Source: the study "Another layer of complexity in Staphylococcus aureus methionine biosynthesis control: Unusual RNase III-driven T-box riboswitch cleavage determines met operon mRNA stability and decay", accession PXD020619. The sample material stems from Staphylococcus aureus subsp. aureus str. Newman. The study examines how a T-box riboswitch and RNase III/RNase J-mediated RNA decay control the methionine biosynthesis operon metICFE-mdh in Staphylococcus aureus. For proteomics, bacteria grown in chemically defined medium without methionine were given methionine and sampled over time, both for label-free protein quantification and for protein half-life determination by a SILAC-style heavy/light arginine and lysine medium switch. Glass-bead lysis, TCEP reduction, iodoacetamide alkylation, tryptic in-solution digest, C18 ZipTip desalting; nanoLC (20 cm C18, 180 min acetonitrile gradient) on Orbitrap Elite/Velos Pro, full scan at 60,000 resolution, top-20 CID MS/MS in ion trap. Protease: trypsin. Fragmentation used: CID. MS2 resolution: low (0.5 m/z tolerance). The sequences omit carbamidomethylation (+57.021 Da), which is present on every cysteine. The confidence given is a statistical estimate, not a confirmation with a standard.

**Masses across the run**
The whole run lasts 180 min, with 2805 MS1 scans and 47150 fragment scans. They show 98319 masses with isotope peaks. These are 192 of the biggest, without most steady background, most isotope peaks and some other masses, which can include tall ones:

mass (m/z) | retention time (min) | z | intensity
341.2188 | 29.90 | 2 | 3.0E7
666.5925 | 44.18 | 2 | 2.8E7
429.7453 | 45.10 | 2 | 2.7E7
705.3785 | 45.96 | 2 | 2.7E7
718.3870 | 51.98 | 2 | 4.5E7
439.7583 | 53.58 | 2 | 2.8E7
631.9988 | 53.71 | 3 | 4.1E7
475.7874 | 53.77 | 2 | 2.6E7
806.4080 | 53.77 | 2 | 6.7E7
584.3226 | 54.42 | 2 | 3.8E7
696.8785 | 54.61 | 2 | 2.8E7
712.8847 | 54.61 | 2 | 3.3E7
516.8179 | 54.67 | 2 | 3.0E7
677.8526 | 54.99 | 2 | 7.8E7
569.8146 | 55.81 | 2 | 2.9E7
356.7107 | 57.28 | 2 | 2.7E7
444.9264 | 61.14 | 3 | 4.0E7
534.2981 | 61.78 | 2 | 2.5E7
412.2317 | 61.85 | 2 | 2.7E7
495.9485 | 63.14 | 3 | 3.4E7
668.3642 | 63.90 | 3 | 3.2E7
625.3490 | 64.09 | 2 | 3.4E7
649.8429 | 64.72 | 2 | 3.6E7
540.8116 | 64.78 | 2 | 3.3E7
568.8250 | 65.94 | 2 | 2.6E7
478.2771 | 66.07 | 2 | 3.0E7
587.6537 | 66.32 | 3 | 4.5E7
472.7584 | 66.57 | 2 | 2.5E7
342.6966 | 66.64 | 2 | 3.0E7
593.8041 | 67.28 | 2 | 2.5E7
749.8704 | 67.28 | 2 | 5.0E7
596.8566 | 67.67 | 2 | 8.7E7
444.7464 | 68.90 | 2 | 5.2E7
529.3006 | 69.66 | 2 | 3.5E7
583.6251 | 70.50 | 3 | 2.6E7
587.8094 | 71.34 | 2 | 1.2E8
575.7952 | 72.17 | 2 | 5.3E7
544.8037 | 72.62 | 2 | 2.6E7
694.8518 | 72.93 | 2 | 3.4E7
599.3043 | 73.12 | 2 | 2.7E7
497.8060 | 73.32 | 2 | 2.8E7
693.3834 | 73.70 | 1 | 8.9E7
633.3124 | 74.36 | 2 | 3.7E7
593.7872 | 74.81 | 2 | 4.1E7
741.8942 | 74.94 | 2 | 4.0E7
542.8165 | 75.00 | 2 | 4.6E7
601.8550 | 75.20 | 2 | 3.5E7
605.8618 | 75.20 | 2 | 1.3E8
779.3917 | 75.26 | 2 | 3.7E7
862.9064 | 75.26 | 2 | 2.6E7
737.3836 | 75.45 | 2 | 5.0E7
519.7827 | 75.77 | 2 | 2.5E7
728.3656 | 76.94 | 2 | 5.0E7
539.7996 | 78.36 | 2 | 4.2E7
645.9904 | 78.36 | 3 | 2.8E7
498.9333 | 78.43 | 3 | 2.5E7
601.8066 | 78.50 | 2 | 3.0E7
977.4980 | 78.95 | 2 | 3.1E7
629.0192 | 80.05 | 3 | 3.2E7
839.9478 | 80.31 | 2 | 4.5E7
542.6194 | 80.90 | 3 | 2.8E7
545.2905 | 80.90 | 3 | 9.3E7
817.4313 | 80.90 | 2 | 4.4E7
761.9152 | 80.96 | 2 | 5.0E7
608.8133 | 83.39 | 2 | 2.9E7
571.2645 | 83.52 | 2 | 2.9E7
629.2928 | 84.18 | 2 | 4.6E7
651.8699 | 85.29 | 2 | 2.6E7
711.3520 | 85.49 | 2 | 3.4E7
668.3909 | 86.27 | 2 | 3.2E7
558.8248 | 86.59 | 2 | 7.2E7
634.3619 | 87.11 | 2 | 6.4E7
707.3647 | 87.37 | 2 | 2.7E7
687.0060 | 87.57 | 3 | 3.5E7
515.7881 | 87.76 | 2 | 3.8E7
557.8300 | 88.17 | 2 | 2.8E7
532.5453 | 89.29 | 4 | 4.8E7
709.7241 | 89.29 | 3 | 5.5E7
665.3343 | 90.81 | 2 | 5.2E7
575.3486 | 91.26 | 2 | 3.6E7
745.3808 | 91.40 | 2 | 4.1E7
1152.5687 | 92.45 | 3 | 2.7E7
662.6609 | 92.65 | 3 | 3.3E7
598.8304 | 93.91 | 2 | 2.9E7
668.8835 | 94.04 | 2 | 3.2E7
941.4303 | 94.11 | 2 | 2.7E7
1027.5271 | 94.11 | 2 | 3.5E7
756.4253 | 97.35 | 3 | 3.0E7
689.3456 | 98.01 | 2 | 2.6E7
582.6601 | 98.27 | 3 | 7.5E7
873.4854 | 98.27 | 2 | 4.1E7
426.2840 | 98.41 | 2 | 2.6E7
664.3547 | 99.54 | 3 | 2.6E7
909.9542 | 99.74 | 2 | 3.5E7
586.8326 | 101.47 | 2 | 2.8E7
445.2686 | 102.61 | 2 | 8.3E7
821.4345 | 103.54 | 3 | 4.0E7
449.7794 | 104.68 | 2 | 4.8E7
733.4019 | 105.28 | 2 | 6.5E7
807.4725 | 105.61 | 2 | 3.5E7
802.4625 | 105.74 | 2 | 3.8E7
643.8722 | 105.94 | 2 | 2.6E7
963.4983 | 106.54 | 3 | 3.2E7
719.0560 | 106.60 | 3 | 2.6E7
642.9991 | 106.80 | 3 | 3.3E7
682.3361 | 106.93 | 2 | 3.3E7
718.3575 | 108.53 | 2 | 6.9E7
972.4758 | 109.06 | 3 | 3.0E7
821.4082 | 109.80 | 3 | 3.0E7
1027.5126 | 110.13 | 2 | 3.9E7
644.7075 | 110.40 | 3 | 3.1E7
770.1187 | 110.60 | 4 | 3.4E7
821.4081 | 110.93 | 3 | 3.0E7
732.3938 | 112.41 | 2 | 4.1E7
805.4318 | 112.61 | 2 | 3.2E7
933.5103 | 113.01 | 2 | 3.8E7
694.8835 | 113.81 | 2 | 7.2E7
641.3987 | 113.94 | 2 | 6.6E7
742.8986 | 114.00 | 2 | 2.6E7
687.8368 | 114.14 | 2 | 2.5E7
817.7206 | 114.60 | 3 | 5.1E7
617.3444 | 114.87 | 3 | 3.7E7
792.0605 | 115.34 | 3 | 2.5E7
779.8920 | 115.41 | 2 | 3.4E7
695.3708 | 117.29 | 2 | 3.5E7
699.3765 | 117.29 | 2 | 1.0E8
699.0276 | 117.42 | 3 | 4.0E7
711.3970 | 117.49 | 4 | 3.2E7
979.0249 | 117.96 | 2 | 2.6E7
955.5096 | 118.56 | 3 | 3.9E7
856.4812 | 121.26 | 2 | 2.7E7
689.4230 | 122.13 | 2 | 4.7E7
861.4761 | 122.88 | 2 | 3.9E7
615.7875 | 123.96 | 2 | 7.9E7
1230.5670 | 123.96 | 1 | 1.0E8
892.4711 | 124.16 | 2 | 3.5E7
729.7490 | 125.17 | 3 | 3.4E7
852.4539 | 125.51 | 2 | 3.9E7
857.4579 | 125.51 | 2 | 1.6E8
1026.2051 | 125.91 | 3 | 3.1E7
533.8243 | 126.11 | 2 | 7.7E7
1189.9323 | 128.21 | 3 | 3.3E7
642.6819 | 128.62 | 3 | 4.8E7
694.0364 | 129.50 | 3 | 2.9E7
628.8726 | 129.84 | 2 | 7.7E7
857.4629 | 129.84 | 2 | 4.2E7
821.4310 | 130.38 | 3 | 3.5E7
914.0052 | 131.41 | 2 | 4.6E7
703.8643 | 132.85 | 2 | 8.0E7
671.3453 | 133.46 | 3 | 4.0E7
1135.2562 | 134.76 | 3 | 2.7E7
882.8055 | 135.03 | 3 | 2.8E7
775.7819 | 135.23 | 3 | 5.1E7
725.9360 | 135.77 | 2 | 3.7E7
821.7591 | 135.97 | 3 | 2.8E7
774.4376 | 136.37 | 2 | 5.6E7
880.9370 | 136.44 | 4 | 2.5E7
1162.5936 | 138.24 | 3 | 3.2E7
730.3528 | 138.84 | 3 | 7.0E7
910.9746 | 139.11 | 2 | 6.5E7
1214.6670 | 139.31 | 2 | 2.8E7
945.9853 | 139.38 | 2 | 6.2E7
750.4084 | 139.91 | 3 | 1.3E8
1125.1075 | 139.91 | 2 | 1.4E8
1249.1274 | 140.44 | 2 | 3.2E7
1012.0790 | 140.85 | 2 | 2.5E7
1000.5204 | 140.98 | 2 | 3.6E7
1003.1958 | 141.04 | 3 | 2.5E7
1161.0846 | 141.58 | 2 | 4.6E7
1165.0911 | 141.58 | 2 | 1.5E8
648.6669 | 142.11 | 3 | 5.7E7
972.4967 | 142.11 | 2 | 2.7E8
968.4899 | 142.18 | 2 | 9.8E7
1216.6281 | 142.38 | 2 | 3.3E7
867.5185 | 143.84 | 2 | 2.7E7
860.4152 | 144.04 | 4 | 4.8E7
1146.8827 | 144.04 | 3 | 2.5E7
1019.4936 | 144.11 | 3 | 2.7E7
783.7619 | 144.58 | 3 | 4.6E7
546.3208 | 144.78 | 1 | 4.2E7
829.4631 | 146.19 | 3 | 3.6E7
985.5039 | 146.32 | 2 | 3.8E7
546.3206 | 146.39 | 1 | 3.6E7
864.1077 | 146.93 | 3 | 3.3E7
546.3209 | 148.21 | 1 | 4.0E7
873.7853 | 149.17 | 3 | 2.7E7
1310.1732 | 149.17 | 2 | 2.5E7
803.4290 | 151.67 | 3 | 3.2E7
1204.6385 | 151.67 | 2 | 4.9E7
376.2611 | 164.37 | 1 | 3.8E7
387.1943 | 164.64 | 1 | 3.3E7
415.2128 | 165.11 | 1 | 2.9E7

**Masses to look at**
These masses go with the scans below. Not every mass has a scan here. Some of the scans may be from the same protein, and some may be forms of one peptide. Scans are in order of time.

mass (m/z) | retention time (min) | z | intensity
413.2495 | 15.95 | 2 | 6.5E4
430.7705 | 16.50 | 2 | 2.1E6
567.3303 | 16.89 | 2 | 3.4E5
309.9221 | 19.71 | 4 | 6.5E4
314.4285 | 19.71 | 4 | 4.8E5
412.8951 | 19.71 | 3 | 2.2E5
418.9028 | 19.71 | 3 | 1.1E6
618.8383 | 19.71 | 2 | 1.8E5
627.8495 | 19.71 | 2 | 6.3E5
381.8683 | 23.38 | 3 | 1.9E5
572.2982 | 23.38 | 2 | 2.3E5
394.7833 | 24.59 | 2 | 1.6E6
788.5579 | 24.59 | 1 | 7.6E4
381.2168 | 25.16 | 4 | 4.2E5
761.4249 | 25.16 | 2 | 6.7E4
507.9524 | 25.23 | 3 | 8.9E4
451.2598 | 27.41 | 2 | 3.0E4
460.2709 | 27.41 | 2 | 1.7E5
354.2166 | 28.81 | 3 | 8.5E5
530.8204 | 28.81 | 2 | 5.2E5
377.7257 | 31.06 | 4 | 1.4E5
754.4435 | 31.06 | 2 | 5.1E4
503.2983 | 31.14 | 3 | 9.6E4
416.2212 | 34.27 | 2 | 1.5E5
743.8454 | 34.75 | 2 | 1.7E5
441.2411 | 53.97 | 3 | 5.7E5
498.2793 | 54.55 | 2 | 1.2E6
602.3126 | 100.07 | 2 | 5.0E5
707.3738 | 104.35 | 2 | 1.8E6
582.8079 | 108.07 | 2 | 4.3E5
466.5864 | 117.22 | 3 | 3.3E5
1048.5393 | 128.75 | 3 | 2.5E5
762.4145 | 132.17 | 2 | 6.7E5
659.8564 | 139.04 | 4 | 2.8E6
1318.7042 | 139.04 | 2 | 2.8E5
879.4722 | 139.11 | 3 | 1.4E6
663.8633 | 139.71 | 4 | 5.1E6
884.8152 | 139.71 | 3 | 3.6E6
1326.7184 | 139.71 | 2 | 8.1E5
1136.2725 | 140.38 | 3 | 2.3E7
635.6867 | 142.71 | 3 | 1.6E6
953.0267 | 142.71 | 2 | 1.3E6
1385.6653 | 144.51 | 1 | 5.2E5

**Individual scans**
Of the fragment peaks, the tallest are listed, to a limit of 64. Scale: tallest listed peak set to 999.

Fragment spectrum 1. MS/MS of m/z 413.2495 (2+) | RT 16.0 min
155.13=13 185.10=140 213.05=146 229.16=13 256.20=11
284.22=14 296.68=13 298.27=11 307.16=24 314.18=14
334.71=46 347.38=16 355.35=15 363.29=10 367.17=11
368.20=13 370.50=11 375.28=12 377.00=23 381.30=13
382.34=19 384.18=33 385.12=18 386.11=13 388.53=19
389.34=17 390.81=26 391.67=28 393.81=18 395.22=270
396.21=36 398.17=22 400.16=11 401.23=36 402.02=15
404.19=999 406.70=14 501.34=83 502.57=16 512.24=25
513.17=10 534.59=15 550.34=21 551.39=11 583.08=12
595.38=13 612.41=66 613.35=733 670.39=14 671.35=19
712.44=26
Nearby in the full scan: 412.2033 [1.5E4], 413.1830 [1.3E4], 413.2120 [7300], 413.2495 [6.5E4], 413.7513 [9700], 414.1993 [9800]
Peak labels:
y3	384.18
y4	512.24
y5	613.35
y5²⁺	307.16
y6	712.44
b2	213.05
a2	185.10
precursor-H2O²⁺	404.19
y4+i	513.17
Top candidate: LVTQQTK(+8), 0.99
Source protein: ATP synthase subunit delta (atpH, A6QIV0)

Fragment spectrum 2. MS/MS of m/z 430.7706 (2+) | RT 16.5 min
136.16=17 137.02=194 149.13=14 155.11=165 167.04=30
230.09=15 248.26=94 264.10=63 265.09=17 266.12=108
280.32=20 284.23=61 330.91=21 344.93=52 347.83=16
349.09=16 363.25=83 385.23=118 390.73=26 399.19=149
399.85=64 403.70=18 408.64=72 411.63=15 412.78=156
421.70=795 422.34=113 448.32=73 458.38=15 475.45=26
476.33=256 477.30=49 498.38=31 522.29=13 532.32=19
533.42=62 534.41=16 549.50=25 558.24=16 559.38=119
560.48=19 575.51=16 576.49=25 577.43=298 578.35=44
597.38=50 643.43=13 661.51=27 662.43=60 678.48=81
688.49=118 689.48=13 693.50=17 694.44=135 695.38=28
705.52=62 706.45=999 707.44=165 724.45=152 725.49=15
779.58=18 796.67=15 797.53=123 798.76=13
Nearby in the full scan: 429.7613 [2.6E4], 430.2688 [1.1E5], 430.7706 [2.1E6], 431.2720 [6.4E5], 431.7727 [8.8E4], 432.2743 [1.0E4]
Peak labels:
y1	155.11
y2	284.23
y3	385.23
y4	498.38
y5	597.38
y6	694.44
b2	264.10
b3	363.25
b4	476.33
b5	577.43
b6	706.45
y2-H2O	266.12
b5-H2O	559.38
b6-H2O	688.49
a4	448.32
precursor-H2O²⁺	421.70
b4+i	477.30
b5-H2O+i	560.48
b5+i	578.35
y6+i	695.38
b6+i	707.44
Top candidate: R(+10)PVITEK(+8), 0.99
Source protein: Large ribosomal subunit protein uL23 (rplW, A6QJ90)

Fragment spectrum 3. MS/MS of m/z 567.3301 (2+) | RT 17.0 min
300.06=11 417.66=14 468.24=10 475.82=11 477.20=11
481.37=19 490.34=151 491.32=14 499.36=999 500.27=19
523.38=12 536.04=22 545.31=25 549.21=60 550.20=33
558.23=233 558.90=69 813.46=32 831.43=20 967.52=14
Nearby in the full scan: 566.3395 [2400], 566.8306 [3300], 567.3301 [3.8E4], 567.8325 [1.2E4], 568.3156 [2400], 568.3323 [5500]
Peak labels:
b7	813.46
b8²⁺	490.34
precursor-H2O²⁺	558.23
Top candidate: R(+10)GFTNINR(+10)K(+8), 0.40
Source protein: Large ribosomal subunit protein uL15 (rplO, A6QJ73), if the peptide is right

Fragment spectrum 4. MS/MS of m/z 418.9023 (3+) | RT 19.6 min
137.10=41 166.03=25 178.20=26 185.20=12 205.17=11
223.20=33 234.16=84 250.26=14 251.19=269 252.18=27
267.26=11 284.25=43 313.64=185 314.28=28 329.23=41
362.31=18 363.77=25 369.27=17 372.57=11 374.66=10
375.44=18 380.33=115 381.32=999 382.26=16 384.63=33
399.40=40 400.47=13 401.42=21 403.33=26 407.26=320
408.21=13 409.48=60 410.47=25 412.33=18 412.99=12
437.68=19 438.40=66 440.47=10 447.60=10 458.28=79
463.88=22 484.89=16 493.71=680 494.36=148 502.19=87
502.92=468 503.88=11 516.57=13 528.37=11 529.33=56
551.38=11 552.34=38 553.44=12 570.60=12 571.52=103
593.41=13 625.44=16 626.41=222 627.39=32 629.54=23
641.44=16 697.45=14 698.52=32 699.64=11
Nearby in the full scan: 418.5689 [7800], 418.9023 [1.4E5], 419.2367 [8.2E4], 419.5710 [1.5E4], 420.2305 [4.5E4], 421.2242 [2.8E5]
Peak labels:
y3	329.23
y4	458.28
y5	529.33
y6	626.41
y6²⁺	313.64
y8²⁺	438.40
y9²⁺	502.92
y10²⁺	571.52
y10³⁺	381.32
b2	251.19
b3	380.33
b5	629.54
b6²⁺	363.77
b7²⁺	399.40
b8²⁺	463.88
b2-NH3	234.16
a2	223.20
y6+i	627.39
Top candidate: LHELK(+8)PAEGSR(+10), 0.99
Source protein: Large ribosomal subunit protein uL15 (rplO, A6QJ73)

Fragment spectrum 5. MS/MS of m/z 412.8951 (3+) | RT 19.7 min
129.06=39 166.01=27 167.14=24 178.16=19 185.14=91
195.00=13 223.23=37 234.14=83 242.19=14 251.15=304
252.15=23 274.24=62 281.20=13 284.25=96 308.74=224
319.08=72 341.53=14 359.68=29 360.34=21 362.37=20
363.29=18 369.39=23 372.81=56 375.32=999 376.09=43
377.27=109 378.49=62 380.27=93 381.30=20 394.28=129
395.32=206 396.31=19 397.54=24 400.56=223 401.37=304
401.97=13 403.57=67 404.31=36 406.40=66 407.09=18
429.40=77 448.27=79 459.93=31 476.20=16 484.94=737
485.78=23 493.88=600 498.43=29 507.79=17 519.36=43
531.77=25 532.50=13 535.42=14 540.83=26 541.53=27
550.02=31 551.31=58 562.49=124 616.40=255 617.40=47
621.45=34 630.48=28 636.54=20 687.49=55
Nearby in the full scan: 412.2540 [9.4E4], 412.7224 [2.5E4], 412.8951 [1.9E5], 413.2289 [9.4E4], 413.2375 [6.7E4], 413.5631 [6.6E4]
Against scan 4, this peptide measures about 18.02 Da lighter. The peaks in common include scan 4's b2 and b3. Shifted by that mass, divided by the ion's charge: scan 4's y8²⁺ to 429.40, y9²⁺ to 493.88, y10²⁺ to 562.49, y10³⁺ to 375.32.
Peak labels:
y4	448.27
y5	519.36
y6	616.40
y6²⁺	308.74
y7²⁺	372.81
y8²⁺	429.40
y9²⁺	493.88
y10²⁺	562.49
y10³⁺	375.32
b2	251.15
b3	380.27
b5	621.45
b7²⁺	395.32
b8²⁺	459.93
y9-H2O²⁺	484.94
a2	223.23
b2-NH3 or b6-H2O³⁺	234.14
b3+i	381.30
y6+i	617.40
Top candidate: LHELKPAEGSR, 0.99
Source protein: Large ribosomal subunit protein uL15 (rplO, A6QJ73)

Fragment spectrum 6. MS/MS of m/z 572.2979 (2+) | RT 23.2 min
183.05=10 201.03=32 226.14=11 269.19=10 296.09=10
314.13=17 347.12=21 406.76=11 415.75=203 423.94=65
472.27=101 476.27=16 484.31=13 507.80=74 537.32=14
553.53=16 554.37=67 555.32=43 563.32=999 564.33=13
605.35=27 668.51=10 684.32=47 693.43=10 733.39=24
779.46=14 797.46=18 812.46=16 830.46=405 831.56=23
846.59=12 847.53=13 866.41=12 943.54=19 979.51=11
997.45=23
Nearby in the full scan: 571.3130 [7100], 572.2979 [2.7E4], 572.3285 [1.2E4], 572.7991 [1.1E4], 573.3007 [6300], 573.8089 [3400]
Peak labels:
y3	347.12
y4	476.27
y5	605.35
y6	733.39
y7	830.46
y7²⁺	415.75
y8²⁺	472.27
y9²⁺	507.80
b2	201.03
b7	797.46
precursor-H2O²⁺	563.32
y7+i	831.56
Top candidate: EALPKEEAEK, 0.99
Source protein: Large ribosomal subunit protein bL12 (rplL, A6QEJ2)

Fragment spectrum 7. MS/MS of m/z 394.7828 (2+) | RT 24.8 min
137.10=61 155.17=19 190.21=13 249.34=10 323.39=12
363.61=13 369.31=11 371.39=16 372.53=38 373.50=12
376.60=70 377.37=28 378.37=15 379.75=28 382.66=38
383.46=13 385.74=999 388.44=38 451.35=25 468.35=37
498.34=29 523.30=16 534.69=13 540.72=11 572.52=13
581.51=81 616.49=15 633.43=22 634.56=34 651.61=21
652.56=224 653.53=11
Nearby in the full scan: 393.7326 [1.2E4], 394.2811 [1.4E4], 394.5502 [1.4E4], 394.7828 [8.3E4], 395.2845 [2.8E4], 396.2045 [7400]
Peak labels:
y4	468.35
y5	581.51
y6	652.56
y1-H2O	137.10
y4-NH3	451.35
precursor-H2O²⁺	385.74
y6+i	653.53
Top candidate: K(+8)AIVTLK(+8), 0.99
Source protein: Large ribosomal subunit protein uL23 (rplW, A6QJ90)

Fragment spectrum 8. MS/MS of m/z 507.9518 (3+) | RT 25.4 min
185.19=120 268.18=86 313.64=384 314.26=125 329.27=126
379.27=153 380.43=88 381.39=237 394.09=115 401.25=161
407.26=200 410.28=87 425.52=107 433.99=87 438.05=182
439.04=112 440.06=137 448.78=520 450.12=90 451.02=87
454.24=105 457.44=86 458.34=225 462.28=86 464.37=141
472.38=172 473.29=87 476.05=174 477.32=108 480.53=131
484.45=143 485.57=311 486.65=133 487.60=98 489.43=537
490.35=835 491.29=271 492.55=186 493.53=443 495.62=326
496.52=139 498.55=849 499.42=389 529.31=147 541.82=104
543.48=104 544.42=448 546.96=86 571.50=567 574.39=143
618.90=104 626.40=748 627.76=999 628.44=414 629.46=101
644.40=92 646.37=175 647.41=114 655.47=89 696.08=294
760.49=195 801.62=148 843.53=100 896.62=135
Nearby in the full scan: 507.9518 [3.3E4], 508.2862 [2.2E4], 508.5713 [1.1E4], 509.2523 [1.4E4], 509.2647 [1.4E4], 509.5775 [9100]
Against scan 4, the neutral mass is about 267.15 Da heavier. Shared peaks include scan 4's y3, y4, y5, y6, y6²⁺ and y10²⁺. Moved by the same mass: that scan's b5 to 896.62 (b7 here).
Peak labels:
y1	185.19
y3	329.27
y4	458.34
y5	529.31
y6	626.40
y6²⁺	313.64
y10²⁺	571.50
y11²⁺	627.76
y12²⁺	696.08
b2	268.18
b6	760.49
b7	896.62
b7²⁺	448.78
Top candidate: MK(+8)LHELK(+8)PAEGSR(+10), 0.99
Source protein: Large ribosomal subunit protein uL15 (rplO, A6QJ73)

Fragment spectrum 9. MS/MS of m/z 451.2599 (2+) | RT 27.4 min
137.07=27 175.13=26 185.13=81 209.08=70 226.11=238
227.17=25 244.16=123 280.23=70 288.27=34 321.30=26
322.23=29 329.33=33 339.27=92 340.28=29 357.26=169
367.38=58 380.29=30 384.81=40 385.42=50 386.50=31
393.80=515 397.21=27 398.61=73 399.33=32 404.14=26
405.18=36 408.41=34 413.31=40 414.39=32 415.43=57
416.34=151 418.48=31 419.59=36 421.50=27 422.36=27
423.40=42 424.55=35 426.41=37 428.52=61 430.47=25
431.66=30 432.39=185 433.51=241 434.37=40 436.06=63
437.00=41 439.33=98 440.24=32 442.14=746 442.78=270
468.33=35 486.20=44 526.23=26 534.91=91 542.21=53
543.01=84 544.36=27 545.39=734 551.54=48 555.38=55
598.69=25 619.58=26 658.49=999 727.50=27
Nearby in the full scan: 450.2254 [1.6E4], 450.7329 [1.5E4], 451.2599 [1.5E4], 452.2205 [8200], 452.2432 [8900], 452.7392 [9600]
Peak labels:
y1	175.13
y2	288.27
y3	416.34
y4	545.39
y5	658.49
y6²⁺	393.80
b2	244.16
b3	357.26
b6	727.50
y3-NH3	399.33
b2-H2O	226.11
b3-H2O	339.27
b4-H2O	468.33
a3	329.33
precursor-H2O²⁺	442.14
Top candidate: DKIEQLR, 0.95 or DKLEQIR, 0.05
Leucine and isoleucine cannot be told apart here.
Source protein: ATP synthase subunit delta (atpH, A6QIV0)

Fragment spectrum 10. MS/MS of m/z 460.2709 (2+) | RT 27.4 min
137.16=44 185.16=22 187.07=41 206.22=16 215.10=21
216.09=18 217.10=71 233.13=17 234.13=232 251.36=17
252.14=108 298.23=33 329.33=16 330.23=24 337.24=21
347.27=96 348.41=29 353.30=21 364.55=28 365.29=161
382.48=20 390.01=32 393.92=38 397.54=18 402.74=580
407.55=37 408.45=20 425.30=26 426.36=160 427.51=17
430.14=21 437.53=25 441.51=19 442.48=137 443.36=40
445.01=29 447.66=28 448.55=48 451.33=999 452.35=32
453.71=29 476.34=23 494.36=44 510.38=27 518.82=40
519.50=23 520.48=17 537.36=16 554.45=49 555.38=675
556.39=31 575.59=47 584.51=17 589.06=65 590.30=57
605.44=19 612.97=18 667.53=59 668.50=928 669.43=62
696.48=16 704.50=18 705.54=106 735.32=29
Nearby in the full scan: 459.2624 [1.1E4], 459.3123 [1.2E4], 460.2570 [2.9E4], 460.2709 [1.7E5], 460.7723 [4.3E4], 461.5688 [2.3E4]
Peak labels:
y1	185.16
y2	298.23
y3	426.36
y4	555.38
y5	668.50
y6²⁺	402.74
b2	252.14
b3	365.29
b4	494.36
b2-H2O	234.13
b3-H2O	347.27
b4-H2O	476.34
a3	337.24
precursor-H2O²⁺	451.33
y3+i	427.51
y4+i	556.39
y5+i	669.43
Top candidate: DK(+8)IEQLR(+10), 0.98
Source protein: ATP synthase subunit delta (atpH, A6QIV0)

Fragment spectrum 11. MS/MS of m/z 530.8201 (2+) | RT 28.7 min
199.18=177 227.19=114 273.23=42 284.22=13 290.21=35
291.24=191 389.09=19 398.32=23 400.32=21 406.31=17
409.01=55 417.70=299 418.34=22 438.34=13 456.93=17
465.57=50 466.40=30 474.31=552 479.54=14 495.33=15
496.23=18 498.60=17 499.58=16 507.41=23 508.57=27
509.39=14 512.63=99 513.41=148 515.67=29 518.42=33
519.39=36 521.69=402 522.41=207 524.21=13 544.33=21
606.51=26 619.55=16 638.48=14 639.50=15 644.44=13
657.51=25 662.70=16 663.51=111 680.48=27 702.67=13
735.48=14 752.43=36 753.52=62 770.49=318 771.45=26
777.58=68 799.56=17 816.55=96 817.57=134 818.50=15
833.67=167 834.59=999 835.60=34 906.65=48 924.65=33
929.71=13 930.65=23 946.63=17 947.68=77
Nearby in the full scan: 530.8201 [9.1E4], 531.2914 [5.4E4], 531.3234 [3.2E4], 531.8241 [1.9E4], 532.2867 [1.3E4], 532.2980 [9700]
Peak labels:
y2	291.24
y4	519.39
y5	606.51
y6	663.51
y7	777.58
y8	834.59
y8²⁺	417.70
y9	947.68
y9²⁺	474.31
b2	227.19
b4	398.32
b8	770.49
b9	906.65
y2-H2O	273.23
y8-H2O	816.55
y8-NH3	817.57
y9-NH3	930.65
b8-H2O	752.43
b8-NH3	753.52
a2	199.18
precursor-H2O²⁺	521.69
b8+i	771.45
y8-NH3+i	818.50
y8+i	835.60
Top candidate: ILGNGSLDK(+8)K(+8), 0.99
Source protein: Large ribosomal subunit protein uL15 (rplO, A6QJ73)

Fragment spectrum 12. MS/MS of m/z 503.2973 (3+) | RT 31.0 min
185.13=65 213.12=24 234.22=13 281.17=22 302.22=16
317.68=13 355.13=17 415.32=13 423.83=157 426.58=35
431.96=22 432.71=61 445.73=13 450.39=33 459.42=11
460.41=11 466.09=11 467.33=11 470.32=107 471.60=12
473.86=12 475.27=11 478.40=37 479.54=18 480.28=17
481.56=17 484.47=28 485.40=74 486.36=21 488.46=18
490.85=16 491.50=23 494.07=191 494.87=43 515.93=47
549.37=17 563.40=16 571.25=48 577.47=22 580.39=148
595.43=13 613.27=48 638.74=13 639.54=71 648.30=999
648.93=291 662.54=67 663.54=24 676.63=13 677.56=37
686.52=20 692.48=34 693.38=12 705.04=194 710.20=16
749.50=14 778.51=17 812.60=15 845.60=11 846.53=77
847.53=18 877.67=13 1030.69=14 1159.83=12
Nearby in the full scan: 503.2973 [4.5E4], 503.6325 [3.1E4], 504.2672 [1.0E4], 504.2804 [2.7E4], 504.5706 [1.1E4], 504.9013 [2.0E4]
Peak labels:
y4	484.47
y7	846.53
y7²⁺	423.83
y9²⁺	515.93
y10²⁺	580.39
y11²⁺	648.30
y11³⁺	432.71
y12²⁺	705.04
y12³⁺	470.32
b2	213.12
b4	478.40
b6	662.54
b10²⁺	577.47
b12²⁺	677.56
y11-H2O²⁺	639.54
a2	185.13
a4	450.39
b6+i	663.54
y7+i	847.53
Top candidate: VIK(+8)EALPK(+8)EEAEK(+8), 0.99
Source protein: Large ribosomal subunit protein bL12 (rplL, A6QEJ2)

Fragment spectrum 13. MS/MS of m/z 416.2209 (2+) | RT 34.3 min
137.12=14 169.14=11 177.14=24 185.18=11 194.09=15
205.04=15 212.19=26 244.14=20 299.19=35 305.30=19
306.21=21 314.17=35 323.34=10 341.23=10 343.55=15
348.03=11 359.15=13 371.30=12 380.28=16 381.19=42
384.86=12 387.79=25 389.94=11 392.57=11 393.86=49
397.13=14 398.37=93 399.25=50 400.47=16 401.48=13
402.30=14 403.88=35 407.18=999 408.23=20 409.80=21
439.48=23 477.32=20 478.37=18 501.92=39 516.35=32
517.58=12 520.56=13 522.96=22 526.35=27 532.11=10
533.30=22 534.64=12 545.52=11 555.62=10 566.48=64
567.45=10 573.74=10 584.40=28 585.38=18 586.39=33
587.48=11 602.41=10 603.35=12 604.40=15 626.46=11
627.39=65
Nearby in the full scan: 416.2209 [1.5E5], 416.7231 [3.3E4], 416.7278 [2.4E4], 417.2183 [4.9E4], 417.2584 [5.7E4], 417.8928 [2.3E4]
Peak labels:
y2	299.19
y4	526.35
y5	627.39
y5²⁺	314.17
y6²⁺	387.79
b3	306.21
b5	533.30
b5-NH3	516.35
a2	177.14
precursor-H2O²⁺	407.18
Top candidate: GFTNINR(+10), 0.95
Source protein: Large ribosomal subunit protein uL15 (rplO, A6QJ73)

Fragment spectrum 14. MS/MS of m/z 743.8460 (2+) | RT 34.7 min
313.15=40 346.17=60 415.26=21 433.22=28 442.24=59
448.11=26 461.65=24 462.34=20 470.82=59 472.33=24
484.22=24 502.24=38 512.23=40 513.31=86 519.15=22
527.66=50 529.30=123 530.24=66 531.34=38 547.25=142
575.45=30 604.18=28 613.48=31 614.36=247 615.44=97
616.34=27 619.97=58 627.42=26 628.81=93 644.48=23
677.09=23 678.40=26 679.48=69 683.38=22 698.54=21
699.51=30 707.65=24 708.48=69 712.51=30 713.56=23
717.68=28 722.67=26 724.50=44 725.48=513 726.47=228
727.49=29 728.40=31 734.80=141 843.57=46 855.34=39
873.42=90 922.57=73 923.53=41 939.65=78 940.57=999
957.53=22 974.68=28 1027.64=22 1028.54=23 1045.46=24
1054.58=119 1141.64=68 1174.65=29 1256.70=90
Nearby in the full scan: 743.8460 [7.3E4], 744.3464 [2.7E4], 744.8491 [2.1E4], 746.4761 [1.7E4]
Peak labels:
y2	313.15
y3	442.24
y4	513.31
y5	614.36
y7	843.57
y8	940.57
y8²⁺	470.82
y9	1054.58
y10	1141.64
y11	1256.70
y11²⁺	628.81
y12²⁺	678.40
b3	346.17
b4	433.22
b5	547.25
b8	873.42
b10	1045.46
b11	1174.65
y6-H2O	724.50
y6-NH3	725.48
y8-H2O	922.57
b4-H2O	415.26
b5-H2O	529.30
b7-NH3	728.40
b8-H2O	855.34
b9-NH3	957.53
b10-NH3	1028.54
precursor-H2O²⁺	734.80
y5+i	615.44
y6-NH3+i	726.47
Top candidate: MVDSNPTQTAEQR(+10), 0.99
Source protein: ATP synthase subunit delta (atpH, A6QIV0)

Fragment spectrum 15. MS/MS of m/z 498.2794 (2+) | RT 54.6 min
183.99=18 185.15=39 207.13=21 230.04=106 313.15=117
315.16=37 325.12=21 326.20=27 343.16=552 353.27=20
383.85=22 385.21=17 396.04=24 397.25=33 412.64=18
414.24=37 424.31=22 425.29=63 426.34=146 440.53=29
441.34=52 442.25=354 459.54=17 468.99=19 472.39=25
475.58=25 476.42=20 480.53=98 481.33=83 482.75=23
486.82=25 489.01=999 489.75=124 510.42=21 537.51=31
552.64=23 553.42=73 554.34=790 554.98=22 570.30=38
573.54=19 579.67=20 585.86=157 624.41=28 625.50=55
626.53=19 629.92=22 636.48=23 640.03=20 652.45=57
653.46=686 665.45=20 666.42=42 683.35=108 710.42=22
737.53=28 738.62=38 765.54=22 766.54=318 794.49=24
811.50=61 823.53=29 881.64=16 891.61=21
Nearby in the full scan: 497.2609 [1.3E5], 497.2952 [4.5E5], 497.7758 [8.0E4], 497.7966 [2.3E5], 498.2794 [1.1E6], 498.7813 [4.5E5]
Peak labels:
y1	185.15
y2	313.15
y3	426.34
y4	554.34
y5	653.46
y6	766.54
b2	230.04
b3	343.16
b4	442.25
b5	570.30
b6	683.35
b7	811.50
y5-NH3	636.48
b3-H2O	325.12
b3-NH3	326.20
b4-H2O	424.31
b4-NH3	425.29
b6-H2O	665.45
b6-NH3	666.42
b7-NH3	794.49
a3	315.16
a4	414.24
precursor-H2O²⁺	489.01
Top candidate: NDLVQLQR(+10), 0.99
Source protein: ATP synthase subunit delta (atpH, A6QIV0)

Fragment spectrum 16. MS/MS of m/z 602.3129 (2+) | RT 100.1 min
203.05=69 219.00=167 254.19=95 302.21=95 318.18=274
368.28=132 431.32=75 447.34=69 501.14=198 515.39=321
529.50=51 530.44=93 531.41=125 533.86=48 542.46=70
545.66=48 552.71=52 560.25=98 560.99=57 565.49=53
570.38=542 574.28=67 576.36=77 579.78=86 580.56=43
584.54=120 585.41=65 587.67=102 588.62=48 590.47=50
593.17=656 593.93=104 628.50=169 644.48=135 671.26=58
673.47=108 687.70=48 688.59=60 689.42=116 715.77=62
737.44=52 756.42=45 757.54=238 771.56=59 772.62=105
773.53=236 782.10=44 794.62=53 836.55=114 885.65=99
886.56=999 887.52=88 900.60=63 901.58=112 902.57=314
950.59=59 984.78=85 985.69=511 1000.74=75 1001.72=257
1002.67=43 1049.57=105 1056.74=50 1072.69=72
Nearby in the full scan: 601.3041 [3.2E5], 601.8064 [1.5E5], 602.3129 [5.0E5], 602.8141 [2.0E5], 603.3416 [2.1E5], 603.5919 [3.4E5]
Peak labels:
y2	254.19
y3	368.28
y4	515.39
y5	628.50
y6	757.54
y7	886.56
y8	985.69
y9	1056.74
b3	318.18
b4	447.34
b5	576.36
b6	689.42
b7	836.55
b8	950.59
b9	1049.57
precursor-H2O²⁺	593.17
y7+i	887.52
Top candidate: M(ox)AVEEIFNVK(+8), 0.99
Source protein: Large ribosomal subunit protein uL23 (rplW, A6QJ90)

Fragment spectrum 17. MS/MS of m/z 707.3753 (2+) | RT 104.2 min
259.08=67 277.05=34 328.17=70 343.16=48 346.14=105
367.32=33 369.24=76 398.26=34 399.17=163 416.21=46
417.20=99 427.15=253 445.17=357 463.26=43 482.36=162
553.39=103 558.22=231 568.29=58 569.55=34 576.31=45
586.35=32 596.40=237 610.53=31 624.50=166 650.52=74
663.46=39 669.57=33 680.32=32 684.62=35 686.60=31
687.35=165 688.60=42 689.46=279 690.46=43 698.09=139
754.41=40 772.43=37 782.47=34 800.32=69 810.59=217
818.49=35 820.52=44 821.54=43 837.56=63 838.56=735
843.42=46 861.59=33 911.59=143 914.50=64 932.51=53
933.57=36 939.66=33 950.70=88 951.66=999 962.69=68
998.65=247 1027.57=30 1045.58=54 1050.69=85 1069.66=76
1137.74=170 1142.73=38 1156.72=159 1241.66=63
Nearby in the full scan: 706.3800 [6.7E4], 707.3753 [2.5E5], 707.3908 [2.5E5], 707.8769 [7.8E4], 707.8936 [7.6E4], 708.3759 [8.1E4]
Peak labels:
y3	367.32
y4	482.36
y5	596.40
y7	838.56
y8	951.66
y9	1050.69
y10	1137.74
y10²⁺	569.55
b2	277.05
b4	463.26
b5	576.31
b7	818.49
b8	932.51
y7-H2O	820.52
b2-H2O	259.08
b3-H2O	346.14
b4-H2O	445.17
b5-H2O	558.22
b6-H2O	687.35
b8-H2O	914.50
b10-H2O	1142.73
b11-H2O	1241.66
Top candidate: EM(ox)SVLELNDLVK(+8), 0.98
Source protein: Large ribosomal subunit protein bL12 (rplL, A6QEJ2)

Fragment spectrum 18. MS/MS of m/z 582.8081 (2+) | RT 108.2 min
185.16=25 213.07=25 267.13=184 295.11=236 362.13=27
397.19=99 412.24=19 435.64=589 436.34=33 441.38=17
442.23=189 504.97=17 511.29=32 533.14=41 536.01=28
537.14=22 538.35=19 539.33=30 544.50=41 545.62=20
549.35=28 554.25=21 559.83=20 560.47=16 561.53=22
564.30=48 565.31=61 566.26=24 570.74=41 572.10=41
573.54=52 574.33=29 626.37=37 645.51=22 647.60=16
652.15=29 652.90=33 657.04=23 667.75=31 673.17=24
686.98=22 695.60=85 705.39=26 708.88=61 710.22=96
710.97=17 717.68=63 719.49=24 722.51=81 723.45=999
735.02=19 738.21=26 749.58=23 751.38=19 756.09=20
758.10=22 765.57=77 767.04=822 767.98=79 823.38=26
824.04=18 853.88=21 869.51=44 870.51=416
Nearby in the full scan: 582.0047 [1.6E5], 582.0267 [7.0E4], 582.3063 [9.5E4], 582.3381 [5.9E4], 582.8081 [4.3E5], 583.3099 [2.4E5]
Peak labels:
y1	185.16
y3	412.24
y5	626.37
y6	723.45
y7	870.51
y7²⁺	435.64
b2	295.11
b3	442.23
b4	539.33
y6-H2O	705.39
a2	267.13
Top candidate: FFFPDVQVR(+10), 0.99
Source protein: 6-phospho-beta-glucosidase (bglA, A0A0H3KAA4)

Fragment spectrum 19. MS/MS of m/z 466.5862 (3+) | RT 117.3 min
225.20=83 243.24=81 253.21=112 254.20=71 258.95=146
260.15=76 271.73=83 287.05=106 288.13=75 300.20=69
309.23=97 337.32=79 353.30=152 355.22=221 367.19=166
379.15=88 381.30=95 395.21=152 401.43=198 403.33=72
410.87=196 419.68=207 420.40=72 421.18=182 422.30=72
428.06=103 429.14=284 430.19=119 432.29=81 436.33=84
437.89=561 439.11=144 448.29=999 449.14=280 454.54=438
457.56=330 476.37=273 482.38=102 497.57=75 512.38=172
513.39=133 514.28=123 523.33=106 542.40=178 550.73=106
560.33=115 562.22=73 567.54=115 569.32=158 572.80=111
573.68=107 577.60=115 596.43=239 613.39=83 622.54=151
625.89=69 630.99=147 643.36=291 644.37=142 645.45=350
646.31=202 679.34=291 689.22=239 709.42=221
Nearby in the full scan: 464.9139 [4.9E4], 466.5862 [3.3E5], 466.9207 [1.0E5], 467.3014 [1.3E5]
Compared with scan 17, the neutral mass is about 16.00 Da lighter. The peaks in common include scan 17's y3, y4, y5 and y10²⁺. Shifted by that mass: scan 17's b5 to 560.33.
Peak labels:
y3	367.19
y4	482.38
y5	596.43
y6	709.42
y6²⁺	355.22
y7²⁺	419.68
y8²⁺	476.37
y10²⁺	569.32
b5	560.33
b6	689.22
b10²⁺	572.80
b11²⁺	622.54
y11-H2O²⁺	625.89
b4-H2O	429.14
Top candidate: EMSVLELNDLVK(+8), 0.99
Source protein: Large ribosomal subunit protein bL12 (rplL, A6QEJ2)

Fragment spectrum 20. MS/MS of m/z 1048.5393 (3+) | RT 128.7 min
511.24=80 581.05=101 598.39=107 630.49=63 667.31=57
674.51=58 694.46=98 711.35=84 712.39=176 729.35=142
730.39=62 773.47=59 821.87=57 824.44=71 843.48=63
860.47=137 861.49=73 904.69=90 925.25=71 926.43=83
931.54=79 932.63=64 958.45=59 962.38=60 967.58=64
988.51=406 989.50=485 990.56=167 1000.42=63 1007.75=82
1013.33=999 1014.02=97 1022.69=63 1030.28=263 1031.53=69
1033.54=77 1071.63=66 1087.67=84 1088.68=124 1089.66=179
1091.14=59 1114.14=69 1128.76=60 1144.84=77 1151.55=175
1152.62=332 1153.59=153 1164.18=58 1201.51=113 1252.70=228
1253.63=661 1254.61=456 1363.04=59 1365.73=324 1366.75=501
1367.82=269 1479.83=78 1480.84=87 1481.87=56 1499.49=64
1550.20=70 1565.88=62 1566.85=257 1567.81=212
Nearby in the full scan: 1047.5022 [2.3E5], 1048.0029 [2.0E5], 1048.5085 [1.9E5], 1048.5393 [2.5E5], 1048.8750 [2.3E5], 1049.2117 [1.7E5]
Peak labels:
y5	598.39
y7	860.47
y8	1007.75
y10	1252.70
b13	1479.83
b23²⁺	1365.73
y7-NH3	843.48
y8-H2O	989.50
b9-H2O	1022.69
y7+i	861.49
y8-H2O+i	990.56
Top candidate: R(+10)ELINGVFTDINPYIK(+8)NMM(ox)YVLADNR(+10), 0.55 or R(+10)ELINGVFTDINPYIK(+8)NM(ox)MYVLADNR(+10), 0.10
Too few site-determining ions to place the modification firmly.
Source protein: ATP synthase subunit delta (atpH, A6QIV0), if the peptide is right

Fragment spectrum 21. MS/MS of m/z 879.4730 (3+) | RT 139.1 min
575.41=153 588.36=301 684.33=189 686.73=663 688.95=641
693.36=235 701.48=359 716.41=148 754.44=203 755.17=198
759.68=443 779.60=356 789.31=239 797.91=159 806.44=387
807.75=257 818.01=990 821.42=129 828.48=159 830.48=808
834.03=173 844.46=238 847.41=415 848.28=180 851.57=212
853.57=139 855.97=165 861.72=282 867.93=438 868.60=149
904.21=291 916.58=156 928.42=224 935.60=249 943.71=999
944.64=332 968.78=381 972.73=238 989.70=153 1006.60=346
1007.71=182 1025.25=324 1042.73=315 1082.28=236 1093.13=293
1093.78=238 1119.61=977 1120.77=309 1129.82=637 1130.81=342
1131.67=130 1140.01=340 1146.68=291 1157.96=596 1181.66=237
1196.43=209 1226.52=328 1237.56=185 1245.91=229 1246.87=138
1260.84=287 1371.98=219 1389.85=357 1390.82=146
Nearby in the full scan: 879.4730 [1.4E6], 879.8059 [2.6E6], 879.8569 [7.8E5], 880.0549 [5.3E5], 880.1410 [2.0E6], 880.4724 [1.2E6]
Peak labels:
y5	588.36
y6	701.48
y7	830.48
y8	943.71
y9	1042.73
y10	1129.82
y11	1260.84
y12	1389.85
y13²⁺	759.68
y15²⁺	851.57
y17²⁺	972.73
y19²⁺	1093.13
y20²⁺	1157.96
y21²⁺	1226.52
y21³⁺	818.01
b6	693.36
b7	806.44
b8	935.60
b9	1006.60
b10	1119.61
b12²⁺	688.95
b13²⁺	754.44
b15²⁺	847.41
b16²⁺	904.21
b17²⁺	968.78
b18²⁺	1025.25
b19²⁺	1082.28
b20²⁺	1140.01
b21²⁺	1196.43
b22²⁺	1245.91
b14²⁺ or b21³⁺	797.91
y8+i	944.64
b9+i	1007.71
b10+i	1120.77
y10+i	1130.81
y12+i	1390.82
Top candidate: ANHEQIIEAIKEMSVLELNDLVK, 0.99
Source protein: Large ribosomal subunit protein bL12 (rplL, A6QEJ2)

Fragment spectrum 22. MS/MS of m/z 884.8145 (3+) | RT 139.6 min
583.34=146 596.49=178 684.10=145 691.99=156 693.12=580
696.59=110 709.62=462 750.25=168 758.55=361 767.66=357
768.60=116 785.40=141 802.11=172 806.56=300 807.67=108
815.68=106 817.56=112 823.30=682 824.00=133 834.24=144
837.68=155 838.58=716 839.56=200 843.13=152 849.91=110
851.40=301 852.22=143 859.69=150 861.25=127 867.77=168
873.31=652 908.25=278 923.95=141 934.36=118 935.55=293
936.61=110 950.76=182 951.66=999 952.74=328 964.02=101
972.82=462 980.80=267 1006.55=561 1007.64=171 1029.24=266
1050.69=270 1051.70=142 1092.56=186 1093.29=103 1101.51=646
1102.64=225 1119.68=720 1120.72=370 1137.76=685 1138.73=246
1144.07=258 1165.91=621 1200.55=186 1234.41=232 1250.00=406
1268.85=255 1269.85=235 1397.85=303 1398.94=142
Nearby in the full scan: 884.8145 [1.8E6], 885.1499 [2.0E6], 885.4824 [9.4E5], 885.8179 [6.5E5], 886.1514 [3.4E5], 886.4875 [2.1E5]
Against scan 21, this peptide measures about 16.02 Da heavier. Shared peaks include scan 21's b7, b8, b9 and b10. Shifted by that mass, divided by the ion's charge: scan 21's y13²⁺ to 767.66, y15²⁺ to 859.69, y17²⁺ to 980.80, y19²⁺ to 1101.51, y20²⁺ to 1165.91.
Peak labels:
y5	596.49
y6	709.62
y7	838.58
y8	951.66
y9	1050.69
y10	1137.76
y11	1268.85
y12	1397.85
y13²⁺	767.66
y14²⁺	824.00
y15²⁺	859.69
y16²⁺	923.95
y17²⁺	980.80
y19²⁺	1101.51
y20²⁺	1165.91
y21²⁺	1234.41
b7	806.56
b8	935.55
b9	1006.55
b10	1119.68
b12²⁺	693.12
b13²⁺	758.55
b14²⁺	802.11
b15²⁺	851.40
b16²⁺	908.25
b17²⁺	972.82
b18²⁺	1029.24
b21²⁺	1200.55
b22²⁺	1250.00
b12-H2O²⁺	684.10
b7+i	807.67
y7+i	839.56
b8+i	936.61
y8+i	952.74
b9+i	1007.64
y9+i	1051.70
b10+i	1120.72
y10+i	1138.73
y11+i	1269.85
y12+i	1398.94
Top candidate: ANHEQIIEAIK(+8)EMSVLELNDLVK(+8), 0.99
Source protein: Large ribosomal subunit protein bL12 (rplL, A6QEJ2)

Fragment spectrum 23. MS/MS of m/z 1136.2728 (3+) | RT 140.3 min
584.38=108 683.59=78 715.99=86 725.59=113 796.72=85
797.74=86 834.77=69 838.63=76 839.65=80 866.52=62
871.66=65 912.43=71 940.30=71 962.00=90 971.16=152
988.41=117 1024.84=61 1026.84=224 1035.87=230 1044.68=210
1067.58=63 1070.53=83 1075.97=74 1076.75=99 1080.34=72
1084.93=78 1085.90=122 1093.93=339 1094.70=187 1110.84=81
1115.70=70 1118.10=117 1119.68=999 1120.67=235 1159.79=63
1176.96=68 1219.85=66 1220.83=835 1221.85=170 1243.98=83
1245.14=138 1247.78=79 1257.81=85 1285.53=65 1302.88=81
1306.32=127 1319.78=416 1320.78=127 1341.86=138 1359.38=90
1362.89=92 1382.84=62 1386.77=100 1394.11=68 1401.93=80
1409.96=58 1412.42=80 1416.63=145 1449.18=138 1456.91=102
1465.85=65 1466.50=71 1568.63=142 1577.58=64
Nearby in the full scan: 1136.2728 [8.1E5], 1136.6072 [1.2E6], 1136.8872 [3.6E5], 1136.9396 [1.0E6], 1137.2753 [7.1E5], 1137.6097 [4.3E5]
Peak labels:
y7	725.59
y8	838.63
y11	1119.68
y12	1220.83
y13	1319.78
y20²⁺	1067.58
y23²⁺	1245.14
y25²⁺	1359.38
y26²⁺	1416.63
y27²⁺	1465.85
b10	1159.79
b12	1409.96
b18²⁺	1044.68
b19²⁺	1093.93
b23²⁺	1285.53
b24²⁺	1341.86
b29²⁺	1577.58
y21-H2O²⁺	1115.70
y27-H2O²⁺	1456.91
b17-H2O²⁺	971.16
b22-H2O²⁺	1219.85
b29-H2O²⁺	1568.63
y24²⁺ or y13-NH3	1302.88
y11+i	1120.67
y12+i	1221.85
y13+i	1320.78
Top candidate: EYAIVNLDQLNK(+8)FEDGTEVTPALLVESGVVK(+8), 0.99
Source protein: Large ribosomal subunit protein uL15 (rplO, A6QJ73)

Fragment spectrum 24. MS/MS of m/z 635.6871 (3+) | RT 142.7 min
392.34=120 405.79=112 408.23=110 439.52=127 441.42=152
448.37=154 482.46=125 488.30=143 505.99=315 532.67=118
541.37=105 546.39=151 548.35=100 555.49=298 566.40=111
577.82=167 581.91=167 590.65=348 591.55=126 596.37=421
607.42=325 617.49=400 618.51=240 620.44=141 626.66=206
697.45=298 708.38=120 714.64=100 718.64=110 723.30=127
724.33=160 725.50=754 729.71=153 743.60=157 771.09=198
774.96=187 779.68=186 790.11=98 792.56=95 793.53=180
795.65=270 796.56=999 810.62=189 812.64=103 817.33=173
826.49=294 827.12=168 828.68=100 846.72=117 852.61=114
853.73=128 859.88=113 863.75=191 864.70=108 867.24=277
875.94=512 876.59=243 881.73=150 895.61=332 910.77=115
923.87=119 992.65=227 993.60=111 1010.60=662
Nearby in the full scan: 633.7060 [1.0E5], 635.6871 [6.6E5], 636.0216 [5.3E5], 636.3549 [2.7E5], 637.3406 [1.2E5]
Peak labels:
y4	482.46
y5	596.37
y6	725.50
y7	796.56
y8	895.61
y8²⁺	448.37
y10²⁺	548.35
y13²⁺	718.64
y14²⁺	774.96
b6	697.45
b7	810.62
b8²⁺	441.42
b9	1010.60
b9²⁺	505.99
b10²⁺	555.49
b11²⁺	590.65
b15²⁺	826.49
b16²⁺	875.94
b5-H2O	566.40
b7-H2O	792.56
b7-NH3	793.53
b9-H2O	992.65
b9-H2O+i	993.60
Top candidate: EQVLNLLAEVAENDIVK(+8), 0.99
Source protein: D-alanyl carrier protein (dltC, A6QFE5)

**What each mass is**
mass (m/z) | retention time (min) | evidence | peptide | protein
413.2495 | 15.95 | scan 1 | LVTQQTK(+8) | atpH
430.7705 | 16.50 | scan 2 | R(+10)PVITEK(+8) | rplW
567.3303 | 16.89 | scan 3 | R(+10)GFTNINR(+10)K(+8) (only a guess) | rplO, if the peptide is right
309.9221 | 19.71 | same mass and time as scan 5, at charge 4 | LHELKPAEGSR | rplO
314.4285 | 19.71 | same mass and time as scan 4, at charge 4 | LHELK(+8)PAEGSR(+10) | rplO
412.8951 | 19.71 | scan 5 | LHELKPAEGSR | rplO
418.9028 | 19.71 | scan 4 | LHELK(+8)PAEGSR(+10) | rplO
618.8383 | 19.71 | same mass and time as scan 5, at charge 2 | LHELKPAEGSR | rplO
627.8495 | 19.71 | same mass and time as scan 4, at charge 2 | LHELK(+8)PAEGSR(+10) | rplO
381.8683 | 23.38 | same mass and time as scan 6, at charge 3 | EALPKEEAEK | rplL
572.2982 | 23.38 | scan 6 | EALPKEEAEK | rplL
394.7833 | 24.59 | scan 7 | K(+8)AIVTLK(+8) | rplW
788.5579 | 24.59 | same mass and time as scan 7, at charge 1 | K(+8)AIVTLK(+8) | rplW
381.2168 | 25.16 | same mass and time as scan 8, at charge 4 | MK(+8)LHELK(+8)PAEGSR(+10) | rplO
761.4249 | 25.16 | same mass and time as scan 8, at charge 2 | MK(+8)LHELK(+8)PAEGSR(+10) | rplO
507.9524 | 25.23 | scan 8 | MK(+8)LHELK(+8)PAEGSR(+10) | rplO
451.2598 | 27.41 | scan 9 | DKIEQLR | atpH
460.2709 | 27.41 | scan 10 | DK(+8)IEQLR(+10) | atpH
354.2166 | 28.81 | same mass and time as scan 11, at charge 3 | ILGNGSLDK(+8)K(+8) | rplO
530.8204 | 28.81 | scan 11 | ILGNGSLDK(+8)K(+8) | rplO
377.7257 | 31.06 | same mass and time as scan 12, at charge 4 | VIK(+8)EALPK(+8)EEAEK(+8) | rplL
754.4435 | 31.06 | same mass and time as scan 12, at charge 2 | VIK(+8)EALPK(+8)EEAEK(+8) | rplL
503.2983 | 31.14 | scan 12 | VIK(+8)EALPK(+8)EEAEK(+8) | rplL
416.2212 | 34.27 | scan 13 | GFTNINR(+10) | rplO
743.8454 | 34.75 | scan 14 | MVDSNPTQTAEQR(+10) | atpH
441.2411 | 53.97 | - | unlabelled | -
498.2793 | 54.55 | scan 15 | NDLVQLQR(+10) | atpH
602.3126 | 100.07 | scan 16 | M(ox)AVEEIFNVK(+8) | rplW
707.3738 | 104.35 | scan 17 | EM(ox)SVLELNDLVK(+8) | rplL
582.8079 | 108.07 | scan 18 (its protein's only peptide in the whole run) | FFFPDVQVR(+10) | bglA (rests on one peptide)
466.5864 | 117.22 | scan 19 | EMSVLELNDLVK(+8) | rplL
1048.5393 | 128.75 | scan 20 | R(+10)ELINGVFTDINPYIK(+8)NMM(ox)YVLADNR(+10) (uncertain) | atpH, if the peptide is right
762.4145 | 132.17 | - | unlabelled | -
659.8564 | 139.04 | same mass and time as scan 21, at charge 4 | ANHEQIIEAIKEMSVLELNDLVK | rplL
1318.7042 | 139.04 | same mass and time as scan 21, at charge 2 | ANHEQIIEAIKEMSVLELNDLVK | rplL
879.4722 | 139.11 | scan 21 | ANHEQIIEAIKEMSVLELNDLVK | rplL
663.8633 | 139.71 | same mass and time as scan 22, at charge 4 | ANHEQIIEAIK(+8)EMSVLELNDLVK(+8) | rplL
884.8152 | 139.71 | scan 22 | ANHEQIIEAIK(+8)EMSVLELNDLVK(+8) | rplL
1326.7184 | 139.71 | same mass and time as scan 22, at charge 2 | ANHEQIIEAIK(+8)EMSVLELNDLVK(+8) | rplL
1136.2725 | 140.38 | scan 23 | EYAIVNLDQLNK(+8)FEDGTEVTPALLVESGVVK(+8) | rplO
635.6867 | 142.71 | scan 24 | EQVLNLLAEVAENDIVK(+8) | dltC
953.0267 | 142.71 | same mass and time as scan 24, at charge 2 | EQVLNLLAEVAENDIVK(+8) | dltC
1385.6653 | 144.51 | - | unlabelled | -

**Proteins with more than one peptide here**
- Scans 1, 9, 10, 14 and 15: 4 peptides of ATP synthase subunit delta (atpH, A6QIV0). These scans cover residues 38-57, 127-133 and 166-173 of its 179 residues. Scan 20 may belong here too.
- Scans 2, 7 and 16: 3 peptides of Large ribosomal subunit protein uL23 (rplW, A6QJ90). These scans cover residues 9-15, 40-49 and 77-83 of its 91 residues.
- Scans 4, 5, 8, 11, 13 and 23: 5 peptides of Large ribosomal subunit protein uL15 (rplO, A6QJ73). These scans cover residues 1-13, 65-71, 73-103 and 111-120 of its 146 residues. Scan 3 may belong here too.
- Scans 6, 12, 17, 19, 21 and 22: 4 peptides of Large ribosomal subunit protein bL12 (rplL, A6QEJ2). These scans cover residues 2-24 and 95-107 of its 122 residues.